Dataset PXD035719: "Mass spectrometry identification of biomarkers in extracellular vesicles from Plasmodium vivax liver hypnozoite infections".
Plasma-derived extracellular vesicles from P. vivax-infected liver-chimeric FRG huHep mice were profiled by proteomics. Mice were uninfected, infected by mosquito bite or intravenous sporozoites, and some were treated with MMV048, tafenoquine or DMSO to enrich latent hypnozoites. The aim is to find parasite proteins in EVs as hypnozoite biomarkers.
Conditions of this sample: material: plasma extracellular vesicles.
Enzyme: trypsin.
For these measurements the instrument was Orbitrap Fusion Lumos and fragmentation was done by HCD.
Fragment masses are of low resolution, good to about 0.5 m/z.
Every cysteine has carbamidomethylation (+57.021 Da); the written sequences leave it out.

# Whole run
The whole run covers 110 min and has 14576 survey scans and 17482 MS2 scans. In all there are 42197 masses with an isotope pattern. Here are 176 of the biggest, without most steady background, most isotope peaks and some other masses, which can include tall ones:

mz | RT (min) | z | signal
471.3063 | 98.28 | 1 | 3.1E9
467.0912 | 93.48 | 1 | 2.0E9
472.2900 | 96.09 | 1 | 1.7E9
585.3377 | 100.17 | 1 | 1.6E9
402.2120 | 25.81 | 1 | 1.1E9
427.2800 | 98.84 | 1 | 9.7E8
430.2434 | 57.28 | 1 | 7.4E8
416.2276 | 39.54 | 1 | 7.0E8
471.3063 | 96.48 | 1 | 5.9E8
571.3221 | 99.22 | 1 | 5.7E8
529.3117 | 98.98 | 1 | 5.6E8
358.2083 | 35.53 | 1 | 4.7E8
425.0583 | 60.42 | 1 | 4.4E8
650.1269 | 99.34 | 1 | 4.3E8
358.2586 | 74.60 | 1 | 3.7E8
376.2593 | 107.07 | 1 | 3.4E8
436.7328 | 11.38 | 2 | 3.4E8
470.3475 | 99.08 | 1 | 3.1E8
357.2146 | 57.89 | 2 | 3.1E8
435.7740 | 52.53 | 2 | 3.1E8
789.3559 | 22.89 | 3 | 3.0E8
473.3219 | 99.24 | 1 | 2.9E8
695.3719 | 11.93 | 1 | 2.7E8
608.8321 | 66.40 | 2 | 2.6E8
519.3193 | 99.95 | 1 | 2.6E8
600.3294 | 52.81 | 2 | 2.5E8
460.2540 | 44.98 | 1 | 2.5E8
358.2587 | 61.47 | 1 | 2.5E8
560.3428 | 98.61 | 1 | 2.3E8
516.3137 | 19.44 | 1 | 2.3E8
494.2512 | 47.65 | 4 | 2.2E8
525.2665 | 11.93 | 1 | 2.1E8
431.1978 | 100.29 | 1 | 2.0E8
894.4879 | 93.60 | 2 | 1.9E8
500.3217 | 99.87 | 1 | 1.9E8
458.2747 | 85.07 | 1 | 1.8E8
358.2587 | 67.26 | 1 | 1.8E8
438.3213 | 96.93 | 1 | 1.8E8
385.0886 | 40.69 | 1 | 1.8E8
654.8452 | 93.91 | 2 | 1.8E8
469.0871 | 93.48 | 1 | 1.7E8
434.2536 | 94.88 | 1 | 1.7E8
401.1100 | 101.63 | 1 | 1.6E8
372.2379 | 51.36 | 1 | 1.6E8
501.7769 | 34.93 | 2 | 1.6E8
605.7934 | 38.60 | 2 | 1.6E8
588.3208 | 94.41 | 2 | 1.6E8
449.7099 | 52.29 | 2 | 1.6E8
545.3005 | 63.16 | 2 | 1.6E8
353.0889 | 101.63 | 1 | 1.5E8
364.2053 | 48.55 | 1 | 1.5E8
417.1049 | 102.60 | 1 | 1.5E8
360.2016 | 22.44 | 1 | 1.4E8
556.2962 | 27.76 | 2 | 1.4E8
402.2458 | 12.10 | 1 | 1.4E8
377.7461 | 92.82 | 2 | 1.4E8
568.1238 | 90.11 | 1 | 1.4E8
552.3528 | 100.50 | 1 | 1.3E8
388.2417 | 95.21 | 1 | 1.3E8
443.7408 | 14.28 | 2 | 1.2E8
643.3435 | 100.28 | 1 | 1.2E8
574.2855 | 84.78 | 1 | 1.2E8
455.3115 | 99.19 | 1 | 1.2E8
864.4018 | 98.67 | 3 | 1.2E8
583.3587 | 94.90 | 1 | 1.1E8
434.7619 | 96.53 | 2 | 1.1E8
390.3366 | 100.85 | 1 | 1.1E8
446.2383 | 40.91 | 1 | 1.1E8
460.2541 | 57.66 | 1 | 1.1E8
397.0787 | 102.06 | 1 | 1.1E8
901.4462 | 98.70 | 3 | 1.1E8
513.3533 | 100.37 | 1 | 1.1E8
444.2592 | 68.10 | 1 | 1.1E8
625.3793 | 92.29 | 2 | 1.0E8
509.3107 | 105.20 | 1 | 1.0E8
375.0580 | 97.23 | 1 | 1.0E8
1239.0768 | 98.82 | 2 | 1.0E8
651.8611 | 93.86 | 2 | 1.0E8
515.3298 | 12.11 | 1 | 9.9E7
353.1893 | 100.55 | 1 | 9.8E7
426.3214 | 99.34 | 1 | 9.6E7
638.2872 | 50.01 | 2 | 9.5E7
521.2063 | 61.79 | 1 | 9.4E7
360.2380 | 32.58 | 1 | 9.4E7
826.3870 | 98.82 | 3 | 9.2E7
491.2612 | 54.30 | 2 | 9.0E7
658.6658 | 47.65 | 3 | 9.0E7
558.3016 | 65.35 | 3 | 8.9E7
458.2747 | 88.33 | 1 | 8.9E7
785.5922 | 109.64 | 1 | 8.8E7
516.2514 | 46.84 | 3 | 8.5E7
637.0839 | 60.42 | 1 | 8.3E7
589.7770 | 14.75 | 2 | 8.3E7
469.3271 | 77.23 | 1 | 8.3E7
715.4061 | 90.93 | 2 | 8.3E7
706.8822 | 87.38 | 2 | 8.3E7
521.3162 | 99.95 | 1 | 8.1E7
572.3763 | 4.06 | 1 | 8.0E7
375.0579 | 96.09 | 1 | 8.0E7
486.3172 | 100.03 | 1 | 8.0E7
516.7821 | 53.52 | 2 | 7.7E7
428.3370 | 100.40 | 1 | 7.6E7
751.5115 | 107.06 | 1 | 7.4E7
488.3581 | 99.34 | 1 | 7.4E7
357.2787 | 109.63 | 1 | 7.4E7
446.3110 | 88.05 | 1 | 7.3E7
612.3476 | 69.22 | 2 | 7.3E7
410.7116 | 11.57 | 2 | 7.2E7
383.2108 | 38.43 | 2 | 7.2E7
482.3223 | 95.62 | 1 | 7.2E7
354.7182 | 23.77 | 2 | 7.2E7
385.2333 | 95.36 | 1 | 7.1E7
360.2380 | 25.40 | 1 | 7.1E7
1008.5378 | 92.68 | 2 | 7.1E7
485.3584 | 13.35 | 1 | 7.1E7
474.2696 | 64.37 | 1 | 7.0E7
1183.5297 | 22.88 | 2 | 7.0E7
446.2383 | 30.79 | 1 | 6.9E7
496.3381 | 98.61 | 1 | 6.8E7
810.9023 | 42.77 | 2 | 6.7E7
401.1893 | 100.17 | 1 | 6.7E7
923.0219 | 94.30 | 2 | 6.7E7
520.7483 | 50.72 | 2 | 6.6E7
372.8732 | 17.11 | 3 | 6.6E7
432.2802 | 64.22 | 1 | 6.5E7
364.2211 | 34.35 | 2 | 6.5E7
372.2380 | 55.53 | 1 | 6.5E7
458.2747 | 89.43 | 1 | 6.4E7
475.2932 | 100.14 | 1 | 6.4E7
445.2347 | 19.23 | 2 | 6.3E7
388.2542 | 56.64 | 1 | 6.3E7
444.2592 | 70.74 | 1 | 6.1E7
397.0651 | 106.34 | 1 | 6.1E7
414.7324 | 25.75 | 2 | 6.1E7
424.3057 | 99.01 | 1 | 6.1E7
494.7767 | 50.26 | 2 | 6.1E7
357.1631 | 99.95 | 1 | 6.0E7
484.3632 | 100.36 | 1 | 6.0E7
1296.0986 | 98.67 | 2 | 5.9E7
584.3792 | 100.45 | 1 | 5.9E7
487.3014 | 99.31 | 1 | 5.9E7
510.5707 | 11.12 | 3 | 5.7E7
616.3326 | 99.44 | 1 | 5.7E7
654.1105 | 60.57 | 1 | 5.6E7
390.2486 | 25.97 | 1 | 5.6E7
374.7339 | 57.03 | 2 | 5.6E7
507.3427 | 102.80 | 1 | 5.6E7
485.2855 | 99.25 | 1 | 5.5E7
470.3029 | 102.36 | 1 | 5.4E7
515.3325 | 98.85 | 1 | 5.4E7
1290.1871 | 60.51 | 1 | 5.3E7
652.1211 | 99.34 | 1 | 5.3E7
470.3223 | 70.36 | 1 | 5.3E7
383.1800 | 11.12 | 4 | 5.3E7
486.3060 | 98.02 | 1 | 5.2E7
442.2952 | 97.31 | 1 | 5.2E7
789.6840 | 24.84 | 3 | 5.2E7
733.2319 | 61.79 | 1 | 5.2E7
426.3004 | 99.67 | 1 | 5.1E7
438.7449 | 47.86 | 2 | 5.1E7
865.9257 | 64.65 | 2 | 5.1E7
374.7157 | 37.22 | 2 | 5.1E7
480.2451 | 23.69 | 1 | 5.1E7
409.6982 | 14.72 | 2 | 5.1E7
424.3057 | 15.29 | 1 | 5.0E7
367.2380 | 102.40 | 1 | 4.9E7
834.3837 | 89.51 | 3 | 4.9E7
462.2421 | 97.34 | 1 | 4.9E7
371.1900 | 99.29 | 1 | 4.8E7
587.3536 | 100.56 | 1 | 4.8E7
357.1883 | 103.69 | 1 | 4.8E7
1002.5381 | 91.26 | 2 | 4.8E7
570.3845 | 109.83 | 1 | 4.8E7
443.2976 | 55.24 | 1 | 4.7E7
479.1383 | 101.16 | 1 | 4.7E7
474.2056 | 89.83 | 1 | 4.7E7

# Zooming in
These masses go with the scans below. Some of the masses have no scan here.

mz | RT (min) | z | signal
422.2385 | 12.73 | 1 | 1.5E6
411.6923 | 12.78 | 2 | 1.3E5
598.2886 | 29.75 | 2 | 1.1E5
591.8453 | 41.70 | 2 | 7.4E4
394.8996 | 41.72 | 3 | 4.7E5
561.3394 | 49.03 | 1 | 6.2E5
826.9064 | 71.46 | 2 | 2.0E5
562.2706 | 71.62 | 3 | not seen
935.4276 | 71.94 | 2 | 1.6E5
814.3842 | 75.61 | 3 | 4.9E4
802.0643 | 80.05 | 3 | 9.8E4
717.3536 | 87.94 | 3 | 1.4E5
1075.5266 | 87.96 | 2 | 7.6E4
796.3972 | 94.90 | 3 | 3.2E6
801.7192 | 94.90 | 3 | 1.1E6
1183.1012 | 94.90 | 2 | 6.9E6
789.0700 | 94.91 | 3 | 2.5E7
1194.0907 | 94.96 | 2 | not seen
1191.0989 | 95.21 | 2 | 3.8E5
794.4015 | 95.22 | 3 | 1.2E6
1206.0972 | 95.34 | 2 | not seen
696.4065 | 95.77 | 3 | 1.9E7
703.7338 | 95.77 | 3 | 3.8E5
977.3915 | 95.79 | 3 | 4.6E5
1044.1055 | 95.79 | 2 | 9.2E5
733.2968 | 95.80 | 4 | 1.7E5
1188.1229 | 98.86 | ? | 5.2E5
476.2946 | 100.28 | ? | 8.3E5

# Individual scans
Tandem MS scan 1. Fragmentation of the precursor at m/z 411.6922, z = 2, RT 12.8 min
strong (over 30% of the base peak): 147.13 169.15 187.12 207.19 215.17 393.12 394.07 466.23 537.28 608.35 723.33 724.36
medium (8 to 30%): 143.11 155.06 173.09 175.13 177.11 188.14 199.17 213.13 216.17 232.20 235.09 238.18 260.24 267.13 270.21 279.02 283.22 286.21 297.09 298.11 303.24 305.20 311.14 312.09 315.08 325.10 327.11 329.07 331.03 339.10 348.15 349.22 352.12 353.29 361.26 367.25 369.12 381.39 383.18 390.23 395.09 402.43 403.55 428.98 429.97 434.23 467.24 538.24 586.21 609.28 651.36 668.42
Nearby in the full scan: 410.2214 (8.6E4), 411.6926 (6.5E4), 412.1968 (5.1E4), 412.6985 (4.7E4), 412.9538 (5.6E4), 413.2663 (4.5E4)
Fragment assignments: y1 +R 175.13, y2 +G 232.20, y3 +A 303.24, y4 +M[+31.9898] 466.23, y5 +A 537.28, y6 +A 608.35, y7 +D 723.33, b2 +VD 215.17, b3 +A 286.21, a2 187.12, y4 13C 467.24, y5 13C 538.24, y6 13C 609.28, y7 13C 724.36
Candidate: VDAAM[+31.9898]AGR - 90%

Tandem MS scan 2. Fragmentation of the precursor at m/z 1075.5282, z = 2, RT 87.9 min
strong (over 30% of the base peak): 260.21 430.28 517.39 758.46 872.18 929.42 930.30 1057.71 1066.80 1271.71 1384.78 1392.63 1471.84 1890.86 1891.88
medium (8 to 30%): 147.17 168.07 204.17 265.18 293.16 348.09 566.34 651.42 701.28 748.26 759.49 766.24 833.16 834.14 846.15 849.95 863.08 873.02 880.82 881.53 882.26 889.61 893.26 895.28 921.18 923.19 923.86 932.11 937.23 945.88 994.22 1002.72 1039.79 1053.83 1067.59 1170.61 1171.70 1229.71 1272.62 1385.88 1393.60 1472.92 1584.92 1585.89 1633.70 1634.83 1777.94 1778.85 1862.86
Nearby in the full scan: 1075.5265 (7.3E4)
Fragment assignments: y1 +K 147.17, y2 +I 260.21, y4 +GI 430.28, y5 +S 517.39, y7 +LQ 758.46, y11 1170.61, y12 +T 1271.71, y13 +L 1384.78, y14 +S 1471.84, y15 +L 1584.92, y17²⁺ +GT 872.18, y18²⁺ +D 929.42, y19²⁺ +E 994.22, b2 +YE 293.16, b5 +DGT 566.34, b7 +LS 766.24, b13 1392.63, b15 +LQ 1633.70, b17 +SG 1777.94, b18 +I 1890.86, y17-H2O²⁺ 863.08, b7-H2O 748.26, a2 265.18, a6 651.42, prec-H2O²⁺ 1066.80, y7 13C 759.49, y11 13C 1171.70, y12 13C 1272.62, y13 13C 1385.88, b13 13C 1393.60, y14 13C 1472.92, y15 13C 1585.89, b15 13C 1634.83, b17 13C 1778.85, b18 13C 1891.88
Candidate: YEDGTLSLTSTSDLQSGIIK and a sodium ion in place of a proton (+21.982 Da), position not fixed by the fragments - 90%

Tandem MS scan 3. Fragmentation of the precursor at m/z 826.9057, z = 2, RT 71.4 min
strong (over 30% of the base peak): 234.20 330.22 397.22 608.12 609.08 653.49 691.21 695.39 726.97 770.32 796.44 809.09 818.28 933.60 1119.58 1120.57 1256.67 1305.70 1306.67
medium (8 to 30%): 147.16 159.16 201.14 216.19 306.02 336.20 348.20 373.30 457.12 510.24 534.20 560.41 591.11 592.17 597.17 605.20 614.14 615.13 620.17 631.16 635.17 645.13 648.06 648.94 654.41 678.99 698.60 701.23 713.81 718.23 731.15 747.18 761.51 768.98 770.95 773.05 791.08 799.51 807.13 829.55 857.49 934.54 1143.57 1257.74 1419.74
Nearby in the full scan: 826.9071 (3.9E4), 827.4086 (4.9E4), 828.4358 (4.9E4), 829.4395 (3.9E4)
Fragment assignments: y1 +K 147.16, y2 +S 234.20, y3 +Y 397.22, y4 +L 510.24, y6 +GQ 695.39, y7 +T 796.44, y8 +H 933.60, y10 +GE 1119.58, y10²⁺ 560.41, y11 +W 1305.70, y11²⁺ 653.49, y12²⁺ +F 726.97, y13²⁺ +S 770.32, b2 +LS 201.14, b3 +F 348.20, b4 +W 534.20, b7 +GEH 857.49, b10 +TGQ 1143.57, b11 +L 1256.67, b12 +Y 1419.74, y2-H2O 216.19, y13-H2O²⁺ 761.51, b3-H2O 330.22, prec-H2O²⁺ 818.28, W immonium 159.16, y8 13C 934.54, y10 13C 1120.57, b11 13C 1257.74, y11 13C 1306.67
Candidate: LSFWGEHTGQLYSK - 99%

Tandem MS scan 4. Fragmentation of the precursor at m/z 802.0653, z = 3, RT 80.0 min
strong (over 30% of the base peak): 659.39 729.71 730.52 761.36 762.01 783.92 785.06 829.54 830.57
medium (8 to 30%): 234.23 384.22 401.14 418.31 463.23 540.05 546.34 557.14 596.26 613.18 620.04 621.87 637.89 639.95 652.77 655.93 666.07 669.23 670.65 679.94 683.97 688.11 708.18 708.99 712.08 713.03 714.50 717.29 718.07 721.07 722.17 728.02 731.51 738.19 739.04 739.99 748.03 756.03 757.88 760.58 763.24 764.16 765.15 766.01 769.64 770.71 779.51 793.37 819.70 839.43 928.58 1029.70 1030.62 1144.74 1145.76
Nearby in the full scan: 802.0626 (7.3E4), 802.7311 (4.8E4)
Fragment assignments: y2 +SK 234.23, y4 +AL 418.31, y5 +Q 546.34, y6 +L 659.39, y7 +A 730.52, y8 +V 829.54, y9 +V 928.58, y10 +T 1029.70, y11 +D 1144.74, b13²⁺ 688.11, y7 13C 731.51, y8 13C 830.57, y11 13C 1145.76
Candidate: QQNSHGGFSSTQDTVVALQALSK isolated at M+1 - 30%; else QQN[+0.9840]SHGGFSSTQDTVVALQALSK - 20%; else QQ[+0.9840]NSHGGFSSTQDTVVALQALSK - 15%; else QQNSHGGFSSTQ[+0.9840]DTVVALQALSK - 10%; else another sequence or form - 25%

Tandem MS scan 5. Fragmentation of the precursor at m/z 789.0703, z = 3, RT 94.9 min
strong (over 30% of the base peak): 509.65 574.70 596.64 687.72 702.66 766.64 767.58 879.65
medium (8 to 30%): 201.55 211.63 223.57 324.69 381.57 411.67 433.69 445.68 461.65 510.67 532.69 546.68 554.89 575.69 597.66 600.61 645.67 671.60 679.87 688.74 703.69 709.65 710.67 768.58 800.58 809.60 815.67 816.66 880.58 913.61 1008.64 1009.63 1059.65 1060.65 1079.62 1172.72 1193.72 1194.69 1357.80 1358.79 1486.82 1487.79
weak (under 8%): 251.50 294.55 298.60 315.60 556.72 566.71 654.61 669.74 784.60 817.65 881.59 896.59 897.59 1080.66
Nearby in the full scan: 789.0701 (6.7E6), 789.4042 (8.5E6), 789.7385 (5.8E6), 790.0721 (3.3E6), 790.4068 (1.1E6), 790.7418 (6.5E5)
Fragment assignments: y2 +M[+15.9949]K 294.55, y3 +S 381.57, y5 +GA 509.65, y6 +S 596.64, y7 +L 709.65, y8 +G 766.64, y9 +L 879.65, y10 +E 1008.64, y11 +A 1079.62, y12 +N 1193.72, y17²⁺ 896.59, b2 +YS 251.50, b4 +PL 461.65, b5 +L 574.70, b6 +L 687.72, b7 +E 816.66, b9 +NE 1059.65, b10 +L 1172.72, b12 +NA 1357.80, b13 +E 1486.82, b14²⁺ +L 800.58, b5-H2O 556.72, b6-H2O 669.74, a5 546.68, y5 13C 510.67, b5 13C 575.69, b6 13C 688.74, y7 13C 710.67, y8 13C 767.58, b7 13C 817.65, y9 13C 880.58, y10 13C 1009.63, b9 13C 1060.65, y11 13C 1080.66, y12 13C 1194.69, b12 13C 1358.79, b13 13C 1487.79
Candidate: YSPLLLENELNAELGLSGASM[+15.9949]K - 99%

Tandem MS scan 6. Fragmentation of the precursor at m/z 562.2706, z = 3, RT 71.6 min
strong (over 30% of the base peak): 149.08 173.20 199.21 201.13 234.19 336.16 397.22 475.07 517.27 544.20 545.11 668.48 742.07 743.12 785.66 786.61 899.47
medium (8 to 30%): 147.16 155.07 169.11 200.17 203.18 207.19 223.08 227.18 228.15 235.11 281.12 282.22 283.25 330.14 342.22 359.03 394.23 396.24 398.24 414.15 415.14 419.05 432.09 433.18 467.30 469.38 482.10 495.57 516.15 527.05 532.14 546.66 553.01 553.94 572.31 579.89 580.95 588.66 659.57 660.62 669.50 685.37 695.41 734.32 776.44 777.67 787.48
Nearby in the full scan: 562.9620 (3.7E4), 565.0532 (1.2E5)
Relative to scan 3, the neutral mass is about 31.99 Da heavier. Recurring here: that scan's b2, y1, y2, y3 and y6. Moved by the same mass, divided by the ion's charge: scan 3's y12²⁺ to 743.12, y13²⁺ to 786.61.
Fragment assignments: y1 +K 147.16, y2 +S 234.19, y3 +Y 397.22, y3²⁺ 199.21, y6 +GQL 695.41, y8²⁺ +HT 467.30, y9²⁺ +E 532.14, y12²⁺ +FW[+31.9898]G 743.12, y13²⁺ +S 786.61, b2 +LS 201.13, b10²⁺ 588.66, b3-H2O 330.14, a2 173.20
Candidate: LSFW[+31.9898]GEHTGQLYSK - 85%; else another sequence or form - 15%

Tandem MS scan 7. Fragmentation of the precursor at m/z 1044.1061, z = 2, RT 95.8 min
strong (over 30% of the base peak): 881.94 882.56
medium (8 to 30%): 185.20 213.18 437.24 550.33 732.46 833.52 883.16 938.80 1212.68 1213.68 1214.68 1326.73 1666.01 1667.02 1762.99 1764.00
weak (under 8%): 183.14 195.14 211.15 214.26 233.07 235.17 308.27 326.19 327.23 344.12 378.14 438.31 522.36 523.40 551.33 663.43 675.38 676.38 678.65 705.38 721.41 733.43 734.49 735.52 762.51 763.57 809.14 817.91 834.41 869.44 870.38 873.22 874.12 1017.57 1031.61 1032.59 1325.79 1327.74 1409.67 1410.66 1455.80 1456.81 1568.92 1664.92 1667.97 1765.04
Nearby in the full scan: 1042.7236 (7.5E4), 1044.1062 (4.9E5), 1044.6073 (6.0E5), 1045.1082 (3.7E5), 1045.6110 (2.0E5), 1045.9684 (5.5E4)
Fragment assignments: y6 675.38, y7 +G 732.46, y8 +H 869.44, y11 +PVF 1212.68, y12 +L 1325.79, y12²⁺ 663.43, y15 +PLE 1664.92, y16²⁺ +P 881.94, b2 +LV 213.18, b3 +L 326.19, b7 762.51, b2-H2O 195.14, b3-H2O 308.27, a2 185.20
Candidate: LVLPPLELPVFHGPGNLFK - 90%

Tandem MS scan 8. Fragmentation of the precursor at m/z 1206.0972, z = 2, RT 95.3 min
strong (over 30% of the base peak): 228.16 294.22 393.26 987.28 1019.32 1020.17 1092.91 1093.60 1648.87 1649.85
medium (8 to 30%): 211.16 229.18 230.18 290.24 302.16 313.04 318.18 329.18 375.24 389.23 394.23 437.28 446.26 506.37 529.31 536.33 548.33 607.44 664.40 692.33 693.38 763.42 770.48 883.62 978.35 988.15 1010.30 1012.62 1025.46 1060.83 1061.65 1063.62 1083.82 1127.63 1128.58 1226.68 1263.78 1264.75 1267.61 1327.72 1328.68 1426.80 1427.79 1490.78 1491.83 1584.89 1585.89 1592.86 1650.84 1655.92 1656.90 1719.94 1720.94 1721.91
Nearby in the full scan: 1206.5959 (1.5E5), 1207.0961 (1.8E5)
Fragment assignments: y2 +M[+15.9949]K 294.22, y3 +V 393.26, y4 +I 506.37, y5 +T 607.44, y6 +Y 770.48, y7 +L 883.62, y8 +E 1012.62, y9 +D 1127.63, y10 +V 1226.68, y11 +T 1327.72, y12 +Y 1490.78, y14 +GT 1648.87, y15 +A 1719.94, y18²⁺ +PGY 1019.32, y19²⁺ +F 1092.91, b2 +VQ 228.16, b3 +F 375.24, b5 +PG 529.31, b6 +Y 692.33, b7 +A 763.42, b2-NH3 211.16, b12-NH3 1267.61, a6 or y11²⁺ 664.40, y3 13C 394.23, b6 13C 693.38, y9 13C 1128.58, y11 13C 1328.68, y12 13C 1491.83, y14 13C 1649.85, y15 13C 1720.94
Candidate: VQFPGYAGTYTVDELYTIVM[+15.9949]K - 99%

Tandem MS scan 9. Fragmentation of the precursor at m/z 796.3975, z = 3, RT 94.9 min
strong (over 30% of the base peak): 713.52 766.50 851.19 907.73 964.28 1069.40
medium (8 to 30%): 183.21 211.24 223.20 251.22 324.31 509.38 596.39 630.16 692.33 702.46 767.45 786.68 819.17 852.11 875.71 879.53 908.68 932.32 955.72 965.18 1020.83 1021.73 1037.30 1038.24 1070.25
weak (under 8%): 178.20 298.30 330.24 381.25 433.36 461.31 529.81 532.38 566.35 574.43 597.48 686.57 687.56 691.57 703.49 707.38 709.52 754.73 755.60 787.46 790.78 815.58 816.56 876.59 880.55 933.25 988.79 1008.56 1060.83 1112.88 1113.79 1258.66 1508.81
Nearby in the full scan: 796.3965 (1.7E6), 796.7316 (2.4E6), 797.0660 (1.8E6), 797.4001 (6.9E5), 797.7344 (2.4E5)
Against scan 5, the neutral mass is about 21.98 Da heavier. Recurring here: scan 5's b6, y3, y5, y6, y7, y8, y9 and y10. Moved by the same mass, divided by the ion's charge: that scan's b13 to 1508.81, y17²⁺ to 907.73.
Fragment assignments: y3 +SM[+15.9949]K 381.25, y5 +GA 509.38, y6 +S 596.39, y7 +L 709.52, y8 +G 766.50, y9 +L 879.53, y10 +E 1008.56, y15²⁺ 786.68, y16²⁺ +E 851.19, y17²⁺ +L 907.73, y18²⁺ +L 964.28, y19²⁺ +L 1020.83, y20²⁺ +P 1069.40, b2 +YS 251.22, b4 +PL 461.31, b5 +L 574.43, b6 +L 687.56, b13 1508.81, y7-H2O 691.57, y7-NH3 692.33, b3-H2O 330.24, a2 223.20, a4 433.36, prec-H2O³⁺ 790.78, y8 13C 767.45, y9 13C 880.55
Candidate: YSPLLLENELNAELGLSGASM[+15.9949]K plus a sodium ion in place of a proton (+21.982 Da), site not determined - 90%

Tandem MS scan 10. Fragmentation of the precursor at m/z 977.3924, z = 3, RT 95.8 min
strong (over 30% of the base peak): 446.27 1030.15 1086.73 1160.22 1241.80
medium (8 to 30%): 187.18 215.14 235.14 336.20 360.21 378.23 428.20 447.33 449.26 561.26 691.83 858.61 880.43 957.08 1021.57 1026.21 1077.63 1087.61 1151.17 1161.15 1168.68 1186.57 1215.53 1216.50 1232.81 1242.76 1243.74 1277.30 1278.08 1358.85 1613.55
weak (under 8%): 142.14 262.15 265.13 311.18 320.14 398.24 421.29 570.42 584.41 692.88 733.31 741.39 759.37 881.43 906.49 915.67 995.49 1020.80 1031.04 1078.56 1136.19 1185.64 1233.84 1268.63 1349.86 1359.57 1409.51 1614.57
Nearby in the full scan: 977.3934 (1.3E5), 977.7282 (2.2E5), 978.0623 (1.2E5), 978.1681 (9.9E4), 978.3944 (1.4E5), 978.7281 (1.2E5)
Fragment assignments: y2 +DK 262.15, y4 +PS 446.27, y5 +D 561.26, y7 +GD 733.31, y8 +F 880.43, y9 +D 995.49, y11 +GY 1215.53, y17²⁺ 915.67, y20²⁺ +GGD 1030.15, y21²⁺ +I 1086.73, y22²⁺ +F 1160.22, y23²⁺ +Y 1241.80, y24²⁺ +A 1277.30, y25²⁺ +Y 1358.85, b2 +LT 215.14, b3 +Y 378.23, b4 +A 449.26, b6 +YF 759.37, b13²⁺ 691.83, b16²⁺ +AFD 858.61, b19²⁺ +GYD 1026.21, b22²⁺ +FGD 1185.64, y4-H2O 428.20, y17-H2O²⁺ 906.49, y20-H2O²⁺ 1020.80, y21-H2O²⁺ 1077.63, y22-H2O²⁺ 1151.17, b3-H2O 360.21, b6-H2O 741.39, a2 187.18, a4 421.29, a5 584.41, y4 13C 447.33, y8 13C 881.43, y11 13C 1216.50
Candidate: LTYAYFIGGDAGDAFDGYDFGDDPSDK and a calcium ion in place of two protons (+37.947 Da), position not fixed by the fragments - 90%

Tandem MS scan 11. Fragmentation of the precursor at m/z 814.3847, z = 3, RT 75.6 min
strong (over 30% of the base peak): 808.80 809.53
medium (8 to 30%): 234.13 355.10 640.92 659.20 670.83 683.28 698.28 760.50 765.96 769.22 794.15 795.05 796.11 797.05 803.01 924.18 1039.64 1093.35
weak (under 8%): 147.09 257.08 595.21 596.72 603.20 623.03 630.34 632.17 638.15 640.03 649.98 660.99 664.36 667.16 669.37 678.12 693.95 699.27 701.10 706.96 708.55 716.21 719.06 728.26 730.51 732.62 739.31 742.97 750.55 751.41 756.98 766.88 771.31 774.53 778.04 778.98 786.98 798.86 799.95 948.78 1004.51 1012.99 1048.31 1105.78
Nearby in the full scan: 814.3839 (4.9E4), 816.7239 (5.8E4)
Fragment assignments: y1 +K 147.09, y2 +S 234.13, y6 659.20, y7 +A 730.51, y18²⁺ 924.18, y21²⁺ +NSH 1093.35, b2 +QQ 257.08, b5 +NSH 595.21, b7²⁺ +GG 355.10, b12²⁺ 630.34, prec-H2O³⁺ 808.80
Candidate: QQNSHGGFSSTQDTVVALQALSK + a calcium ion in place of two protons (+37.947 Da) (site open) - 90%

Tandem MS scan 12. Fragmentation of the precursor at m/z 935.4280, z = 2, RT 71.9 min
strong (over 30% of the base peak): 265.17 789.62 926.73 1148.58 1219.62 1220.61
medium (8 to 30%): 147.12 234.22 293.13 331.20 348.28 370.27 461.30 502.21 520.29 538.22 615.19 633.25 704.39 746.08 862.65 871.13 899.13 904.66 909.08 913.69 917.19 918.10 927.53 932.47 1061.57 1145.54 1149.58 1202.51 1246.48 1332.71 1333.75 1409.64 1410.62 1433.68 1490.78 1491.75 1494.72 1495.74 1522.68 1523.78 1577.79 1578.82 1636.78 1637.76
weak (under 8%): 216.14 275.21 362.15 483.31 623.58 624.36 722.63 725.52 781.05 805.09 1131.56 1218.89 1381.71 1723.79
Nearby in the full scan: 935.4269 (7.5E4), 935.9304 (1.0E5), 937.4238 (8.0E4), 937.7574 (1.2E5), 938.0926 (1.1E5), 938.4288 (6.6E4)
Fragment assignments: y1 +K 147.12, y2 +S 234.22, y3 +N 348.28, y4 +L 461.30, y5 +Y 624.36, y6 +T 725.52, y9 +E[+21.9819]AN 1061.57, y10 +S 1148.58, y11 +A 1219.62, y12 +I 1332.71, y13 +T 1433.68, y14 +G 1490.78, y14²⁺ 746.08, y15 +S 1577.79, y15²⁺ 789.62, y16²⁺ +Y 871.13, b2 +EY 293.13, b5 +SGT 538.22, b11 1145.54, b12 +T 1246.48, b13 +Y 1409.64, b14 +L 1522.68, b15 +N 1636.78, b16 +S 1723.79, y2-H2O 216.14, y3-NH3 331.20, y10-NH3 1131.56, y11-NH3 1202.51, b2-H2O 275.21, b3-H2O 362.15, b5-H2O 520.29, b6-H2O 633.25, b7-H2O 704.39, a2 265.17, a9 932.47, a13 1381.71, a14 1494.72, prec-H2O²⁺ 926.73, y10 13C 1149.58, y11 13C 1220.61, y12 13C 1333.75, b13 13C 1410.62, y14 13C 1491.75, b14 13C 1523.78, y15 13C 1578.82, b15 13C 1637.76
Candidate: EYSGTIASEANTYLNSK with a sodium ion in place of a proton (+21.982 Da) (unlocalised) - 90%

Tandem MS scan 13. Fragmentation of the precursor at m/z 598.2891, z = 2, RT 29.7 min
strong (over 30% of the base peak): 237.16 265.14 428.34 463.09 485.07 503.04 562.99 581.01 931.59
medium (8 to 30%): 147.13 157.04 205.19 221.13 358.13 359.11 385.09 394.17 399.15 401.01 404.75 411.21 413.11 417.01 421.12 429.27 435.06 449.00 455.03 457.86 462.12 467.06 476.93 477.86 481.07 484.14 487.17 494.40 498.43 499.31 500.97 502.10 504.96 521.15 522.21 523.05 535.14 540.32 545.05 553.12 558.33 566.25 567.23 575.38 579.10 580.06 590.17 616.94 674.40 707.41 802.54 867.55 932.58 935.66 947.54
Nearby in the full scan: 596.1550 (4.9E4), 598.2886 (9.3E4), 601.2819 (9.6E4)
Fragment assignments: y1 +K 147.13, y4 +PAL 428.34, y5 +M[+15.9949] 575.38, y6 +V 674.40, y7 +Q 802.54, y8 +E 931.59, b2 +TM[+31.9898] 265.14, b3 +E 394.17, b4 +Q 522.21, y5-NH3 558.33, a2 237.16, y4 13C 429.27, y8 13C 932.58
Candidate: TM[+31.9898]EQVM[+15.9949]PALK - 85%; else another sequence or form - 15%

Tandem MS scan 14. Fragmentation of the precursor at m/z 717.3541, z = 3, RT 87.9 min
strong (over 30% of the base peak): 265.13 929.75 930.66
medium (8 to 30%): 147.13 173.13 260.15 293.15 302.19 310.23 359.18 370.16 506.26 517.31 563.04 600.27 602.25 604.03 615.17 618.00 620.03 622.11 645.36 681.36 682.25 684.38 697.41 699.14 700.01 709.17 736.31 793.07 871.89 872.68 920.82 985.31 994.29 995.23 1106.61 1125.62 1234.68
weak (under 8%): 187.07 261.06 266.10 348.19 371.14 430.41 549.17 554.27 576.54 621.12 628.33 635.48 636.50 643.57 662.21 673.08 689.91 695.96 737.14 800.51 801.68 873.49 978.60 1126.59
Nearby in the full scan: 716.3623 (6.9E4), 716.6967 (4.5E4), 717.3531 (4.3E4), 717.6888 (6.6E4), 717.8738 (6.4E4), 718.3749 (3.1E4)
Fragment assignments: none made
Candidate: no confident match

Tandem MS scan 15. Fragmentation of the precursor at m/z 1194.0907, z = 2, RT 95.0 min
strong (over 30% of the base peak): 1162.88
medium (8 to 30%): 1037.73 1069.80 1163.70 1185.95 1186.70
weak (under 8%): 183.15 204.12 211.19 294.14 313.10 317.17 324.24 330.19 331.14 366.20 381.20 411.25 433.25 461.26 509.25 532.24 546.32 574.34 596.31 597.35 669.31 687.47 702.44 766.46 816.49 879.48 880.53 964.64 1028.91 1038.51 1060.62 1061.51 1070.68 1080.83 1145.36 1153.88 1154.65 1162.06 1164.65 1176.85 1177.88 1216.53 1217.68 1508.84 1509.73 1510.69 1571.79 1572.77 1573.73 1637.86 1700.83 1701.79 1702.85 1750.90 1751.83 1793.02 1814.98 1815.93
Fragment assignments: y2 +M[+15.9949]K 294.14, y3 +S 381.20, y5 +GA 509.25, y6 +S 596.31, y8 +GL 766.46, y9 +L 879.48, y15 1571.79, y16 +E 1700.83, b4 461.26, b5 +L 574.34, b6 +L 687.47, b7 +E 816.49, b13 1508.84, b3-H2O 330.19, a4 433.25, a5 546.32, prec-NH3²⁺ 1185.95, b13 13C 1509.73
Candidate: YSPLLLENELNAELGLSGASM[+15.9949]K and a sodium ion in place of a proton (+21.982 Da), position not fixed by the fragments - 40%; else another sequence or form - 60%

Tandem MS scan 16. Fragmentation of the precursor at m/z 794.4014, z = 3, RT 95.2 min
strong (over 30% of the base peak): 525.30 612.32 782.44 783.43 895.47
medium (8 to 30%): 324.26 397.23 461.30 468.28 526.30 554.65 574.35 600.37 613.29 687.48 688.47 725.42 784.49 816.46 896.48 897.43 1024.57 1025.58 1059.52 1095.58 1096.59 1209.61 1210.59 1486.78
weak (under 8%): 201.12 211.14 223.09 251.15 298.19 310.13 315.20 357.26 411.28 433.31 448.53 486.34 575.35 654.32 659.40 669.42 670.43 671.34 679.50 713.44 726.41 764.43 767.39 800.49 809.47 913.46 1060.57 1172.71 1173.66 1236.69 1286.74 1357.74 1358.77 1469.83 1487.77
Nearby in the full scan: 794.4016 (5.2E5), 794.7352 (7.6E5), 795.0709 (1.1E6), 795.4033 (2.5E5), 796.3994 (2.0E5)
Against scan 5, the neutral mass is about 15.99 Da heavier. Recurring here: that scan's b5, b6, b7, b9, b10, b12, b13 and b14²⁺. Shifted by that mass: scan 5's y2 to 310.13, y3 to 397.23, y5 to 525.30, y6 to 612.32, y7 to 725.42.
Fragment assignments: y2 +M[+31.9898]K 310.13, y3 +S 397.23, y4 +A 468.28, y5 +G 525.30, y6 +S 612.32, y7 +L 725.42, y8 +G 782.44, y9 +L 895.47, y9²⁺ 448.53, y10 +E 1024.57, y11 +A 1095.58, y12 +N 1209.61, b2 +YS 251.15, b4 +PL 461.30, b5 +L 574.35, b6 +L 687.48, b7 +E 816.46, b9 +NE 1059.52, b10 +L 1172.71, b11 +N 1286.74, b12 +A 1357.74, b12²⁺ 679.50, b13 +E 1486.78, b14²⁺ +L 800.49, y8-H2O 764.43, b6-H2O 669.42, b8-NH3 913.46, b13-NH3 1469.83, a2 223.09, a4 433.31, y5 13C 526.30, b5 13C 575.35, y6 13C 613.29, b6 13C 688.47, y9 13C 896.48, y10 13C 1025.58, b9 13C 1060.57, y11 13C 1096.59, y12 13C 1210.59, b12 13C 1358.77, b13 13C 1487.77
Candidate: YSPLLLENELNAELGLSGASM[+31.9898]K - 90%

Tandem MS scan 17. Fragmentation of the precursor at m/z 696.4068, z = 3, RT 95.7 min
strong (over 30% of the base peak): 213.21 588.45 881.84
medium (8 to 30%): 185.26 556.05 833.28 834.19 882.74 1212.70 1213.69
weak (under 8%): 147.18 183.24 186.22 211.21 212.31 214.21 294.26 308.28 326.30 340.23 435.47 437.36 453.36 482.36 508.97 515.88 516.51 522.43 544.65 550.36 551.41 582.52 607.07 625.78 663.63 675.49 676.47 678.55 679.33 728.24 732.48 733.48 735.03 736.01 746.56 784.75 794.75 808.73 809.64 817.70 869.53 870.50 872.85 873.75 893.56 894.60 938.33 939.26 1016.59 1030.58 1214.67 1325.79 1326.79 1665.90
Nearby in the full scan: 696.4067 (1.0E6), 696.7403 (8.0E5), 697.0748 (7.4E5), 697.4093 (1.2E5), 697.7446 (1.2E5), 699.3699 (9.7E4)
Same neutral mass as scan 7, at another charge and at about the same time. The peaks in common include scan 7's b3, y6, y7, y8, y11, y12, y12²⁺ and y16²⁺.
Fragment assignments: y1 +K 147.18, y2 +F 294.26, y6 675.49, y7 +G 732.48, y8 +H 869.53, y8²⁺ 435.47, y9 +F 1016.59, y11 +PV 1212.70, y11²⁺ 607.07, y12 +L 1325.79, y12²⁺ 663.63, y13²⁺ +E 728.24, y14²⁺ +L 784.75, y15²⁺ +P 833.28, y15³⁺ 556.05, y16²⁺ +P 881.84, y16³⁺ 588.45, y17²⁺ +L 938.33, b2 +LV 213.21, b3 +L 326.30, b12²⁺ 678.55, b3-H2O 308.28, b14-H2O²⁺ 746.56, a2 185.26, y6 13C 676.47, y7 13C 733.48, y8 13C 870.50, y11 13C 1213.69, y12 13C 1326.79
Candidate: LVLPPLELPVFHGPGNLFK - 99%

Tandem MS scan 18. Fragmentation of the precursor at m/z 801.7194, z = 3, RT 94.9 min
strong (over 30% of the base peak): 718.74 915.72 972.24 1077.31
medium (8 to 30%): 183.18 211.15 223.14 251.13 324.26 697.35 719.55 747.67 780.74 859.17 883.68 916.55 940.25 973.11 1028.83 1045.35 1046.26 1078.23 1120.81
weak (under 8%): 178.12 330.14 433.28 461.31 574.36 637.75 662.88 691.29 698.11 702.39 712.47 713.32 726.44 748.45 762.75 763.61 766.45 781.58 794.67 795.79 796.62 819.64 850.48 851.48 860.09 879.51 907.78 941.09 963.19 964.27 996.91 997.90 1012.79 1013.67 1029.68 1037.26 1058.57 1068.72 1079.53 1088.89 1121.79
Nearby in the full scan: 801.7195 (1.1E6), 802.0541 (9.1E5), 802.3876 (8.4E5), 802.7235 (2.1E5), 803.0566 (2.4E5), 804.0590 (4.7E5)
Fragment assignments: y9 879.51, y14²⁺ 718.74, y16²⁺ +E[+37.9469]N 859.17, y17²⁺ +L 915.72, y18²⁺ +L 972.24, y19²⁺ +L 1028.83, y20²⁺ +P 1077.31, y21²⁺ +S 1120.81, b2 +YS 251.13, b4 +PL 461.31, b5 +L 574.36, b11²⁺ 662.88, y7-H2O 691.29, b3-H2O 330.14, a2 223.14
Candidate: YSPLLLENELNAELGLSGASM[+15.9949]K, carrying a calcium ion in place of two protons (+37.947 Da) at an undetermined site - 40%; else another sequence or form - 60%

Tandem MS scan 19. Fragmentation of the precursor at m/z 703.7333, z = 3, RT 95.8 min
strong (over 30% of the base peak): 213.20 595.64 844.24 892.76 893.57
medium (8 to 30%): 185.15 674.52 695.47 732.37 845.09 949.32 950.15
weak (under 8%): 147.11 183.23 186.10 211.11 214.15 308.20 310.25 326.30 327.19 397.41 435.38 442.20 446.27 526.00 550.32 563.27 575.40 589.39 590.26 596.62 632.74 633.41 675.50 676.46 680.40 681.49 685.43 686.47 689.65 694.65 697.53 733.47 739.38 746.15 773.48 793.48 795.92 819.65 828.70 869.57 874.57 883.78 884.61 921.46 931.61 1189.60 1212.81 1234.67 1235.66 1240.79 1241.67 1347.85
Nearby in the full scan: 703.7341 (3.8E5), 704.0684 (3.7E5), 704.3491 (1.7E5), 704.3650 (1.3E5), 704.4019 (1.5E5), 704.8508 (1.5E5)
Fragment assignments: none made
Candidate: not identified

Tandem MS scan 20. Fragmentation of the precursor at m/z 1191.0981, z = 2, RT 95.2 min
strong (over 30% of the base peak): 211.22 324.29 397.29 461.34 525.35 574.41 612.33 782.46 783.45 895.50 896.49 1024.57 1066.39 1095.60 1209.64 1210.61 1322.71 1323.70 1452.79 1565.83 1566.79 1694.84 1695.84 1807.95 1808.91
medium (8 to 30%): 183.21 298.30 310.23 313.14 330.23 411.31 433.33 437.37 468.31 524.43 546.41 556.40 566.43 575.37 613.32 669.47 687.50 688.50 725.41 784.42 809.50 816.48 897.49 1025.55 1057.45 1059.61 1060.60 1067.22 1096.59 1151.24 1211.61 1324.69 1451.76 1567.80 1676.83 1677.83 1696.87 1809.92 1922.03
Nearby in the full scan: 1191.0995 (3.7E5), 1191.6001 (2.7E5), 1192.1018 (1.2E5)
Same neutral mass as scan 16, in a different charge state and at about the same time. The peaks in common include scan 16's y5, y6, y7, y8, y9, y10, y11 and y12.
Fragment assignments: y2 +M[+31.9898]K 310.23, y3 +S 397.29, y4 +A 468.31, y5 +G 525.35, y6 +S 612.33, y7 +L 725.41, y8 +G 782.46, y9 +L 895.50, y10 +E 1024.57, y11 +A 1095.60, y12 +N 1209.64, y13 +L 1322.71, y14 +E 1451.76, y15 +N 1565.83, y16 +E 1694.84, y17 +L 1807.95, y20²⁺ +PLL 1066.39, b4 461.34, b5 +L 574.41, b6 +L 687.50, b7 +E 816.48, b9 +NE 1059.61, y16-H2O 1676.83, y16-NH3 1677.83, b3-H2O 330.23, b5-H2O 556.40, b6-H2O 669.47, a4 433.33, a5 546.41, b5 13C 575.37, y6 13C 613.32, b6 13C 688.50, y8 13C 783.45, y9 13C 896.49, y10 13C 1025.55, b9 13C 1060.60, y11 13C 1096.59, y12 13C 1210.61, y13 13C 1323.70, y15 13C 1566.79, y16 13C 1695.84, y17 13C 1808.91
Candidate: YSPLLLENELNAELGLSGASM[+31.9898]K - 90%

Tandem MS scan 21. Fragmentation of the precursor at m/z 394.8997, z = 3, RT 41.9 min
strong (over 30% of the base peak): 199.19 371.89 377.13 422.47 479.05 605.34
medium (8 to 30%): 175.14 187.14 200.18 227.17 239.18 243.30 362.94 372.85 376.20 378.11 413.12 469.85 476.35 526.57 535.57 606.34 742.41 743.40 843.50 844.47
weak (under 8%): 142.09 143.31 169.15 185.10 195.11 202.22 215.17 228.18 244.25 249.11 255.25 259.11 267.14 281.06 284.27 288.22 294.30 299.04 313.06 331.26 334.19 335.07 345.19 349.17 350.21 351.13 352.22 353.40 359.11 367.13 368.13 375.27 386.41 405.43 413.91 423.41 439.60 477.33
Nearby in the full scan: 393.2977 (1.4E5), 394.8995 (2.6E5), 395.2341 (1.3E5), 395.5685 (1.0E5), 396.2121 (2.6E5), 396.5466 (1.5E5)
Fragment assignments: y1 +R 175.14, y2 +I 288.22, y3 +S 375.27, y4 +T 476.35, y5 +E 605.34, y6 +H 742.41, y6²⁺ 371.89, y7 +T 843.50, y7²⁺ 422.47, y8²⁺ +L 479.05, y9²⁺ +L 535.57, b2 +LL 227.17, y6-H2O²⁺ 362.94, y8-H2O²⁺ 469.85, a2 199.19, y4 13C 477.33, y5 13C 606.34, y6 13C 743.40, y7 13C 844.47
Candidate: LLLTHETSIR - 99%

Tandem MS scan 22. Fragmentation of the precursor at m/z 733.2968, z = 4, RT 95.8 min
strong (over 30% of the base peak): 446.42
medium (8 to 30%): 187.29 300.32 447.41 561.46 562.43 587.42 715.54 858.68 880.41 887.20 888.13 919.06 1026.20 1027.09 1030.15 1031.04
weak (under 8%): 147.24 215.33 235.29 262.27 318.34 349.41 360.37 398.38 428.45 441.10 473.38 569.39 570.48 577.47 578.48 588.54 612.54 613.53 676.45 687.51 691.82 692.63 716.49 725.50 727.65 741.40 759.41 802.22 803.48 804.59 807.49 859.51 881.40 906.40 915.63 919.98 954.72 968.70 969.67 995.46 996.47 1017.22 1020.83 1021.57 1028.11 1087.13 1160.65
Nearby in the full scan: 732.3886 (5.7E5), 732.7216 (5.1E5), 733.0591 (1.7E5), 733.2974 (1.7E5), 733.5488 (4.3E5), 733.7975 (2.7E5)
Same neutral mass as scan 10, at another charge and at about the same time. The peaks in common include scan 10's b19²⁺, y2, y4, y5, y8, y9, y17²⁺ and y20²⁺.
Fragment assignments: y1 +K 147.24, y2 +D 262.27, y3 +S 349.41, y4 +P 446.42, y5 +D 561.46, y6 +D 676.45, y8 +FG 880.41, y9 +D 995.46, y17²⁺ 915.63, y20²⁺ +GGD 1030.15, b2 +LT 215.33, b5 +YAY 612.54, b6 +F 759.41, b16²⁺ 858.68, b17²⁺ +G 887.20, b19²⁺ +YD 1026.20, y4-H2O 428.45, y7-H2O 715.54, b3-H2O 360.37, b6-H2O 741.40, a2 187.29, y4 13C 447.41, y5 13C 562.43, y8 13C 881.40, y9 13C 996.47
Candidate: LTYAYFIGGDAGDAFDGYDFGDDPSDK plus a calcium ion in place of two protons (+37.947 Da), site not determined - 90%

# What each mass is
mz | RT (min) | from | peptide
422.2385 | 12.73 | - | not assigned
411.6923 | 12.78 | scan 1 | VDAAM[+31.9898]AGR
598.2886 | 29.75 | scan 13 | TM[+31.9898]EQVM[+15.9949]PALK
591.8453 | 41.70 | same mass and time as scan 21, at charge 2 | LLLTHETSIR
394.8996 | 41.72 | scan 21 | LLLTHETSIR
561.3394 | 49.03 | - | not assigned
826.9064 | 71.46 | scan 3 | LSFWGEHTGQLYSK
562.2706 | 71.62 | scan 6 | LSFW[+31.9898]GEHTGQLYSK
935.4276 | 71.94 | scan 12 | EYSGTIASEANTYLNSK, carrying a sodium ion in place of a proton (+21.982 Da) at an undetermined site
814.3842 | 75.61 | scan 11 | QQNSHGGFSSTQDTVVALQALSK plus a calcium ion in place of two protons (+37.947 Da), site not determined
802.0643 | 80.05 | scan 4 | QQNSHGGFSSTQDTVVALQALSK isolated at M+1 (only a guess)
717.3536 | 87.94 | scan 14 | not assigned
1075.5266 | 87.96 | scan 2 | YEDGTLSLTSTSDLQSGIIK, carrying a sodium ion in place of a proton (+21.982 Da) at an undetermined site
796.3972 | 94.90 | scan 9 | YSPLLLENELNAELGLSGASM[+15.9949]K and a sodium ion in place of a proton (+21.982 Da), position not fixed by the fragments
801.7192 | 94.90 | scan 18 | YSPLLLENELNAELGLSGASM[+15.9949]K and a calcium ion in place of two protons (+37.947 Da), position not fixed by the fragments (only a guess)
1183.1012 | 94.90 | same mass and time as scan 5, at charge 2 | YSPLLLENELNAELGLSGASM[+15.9949]K
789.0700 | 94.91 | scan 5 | YSPLLLENELNAELGLSGASM[+15.9949]K
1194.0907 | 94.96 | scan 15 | YSPLLLENELNAELGLSGASM[+15.9949]K and a sodium ion in place of a proton (+21.982 Da), position not fixed by the fragments (only a guess)
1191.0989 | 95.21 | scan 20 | YSPLLLENELNAELGLSGASM[+31.9898]K
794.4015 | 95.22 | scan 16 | YSPLLLENELNAELGLSGASM[+31.9898]K
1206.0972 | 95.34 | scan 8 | VQFPGYAGTYTVDELYTIVM[+15.9949]K
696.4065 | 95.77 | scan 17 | LVLPPLELPVFHGPGNLFK
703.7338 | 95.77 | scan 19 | not assigned
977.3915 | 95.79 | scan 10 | LTYAYFIGGDAGDAFDGYDFGDDPSDK plus a calcium ion in place of two protons (+37.947 Da), site not determined
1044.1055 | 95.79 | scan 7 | LVLPPLELPVFHGPGNLFK
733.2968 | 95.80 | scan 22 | LTYAYFIGGDAGDAFDGYDFGDDPSDK plus a calcium ion in place of two protons (+37.947 Da), site not determined
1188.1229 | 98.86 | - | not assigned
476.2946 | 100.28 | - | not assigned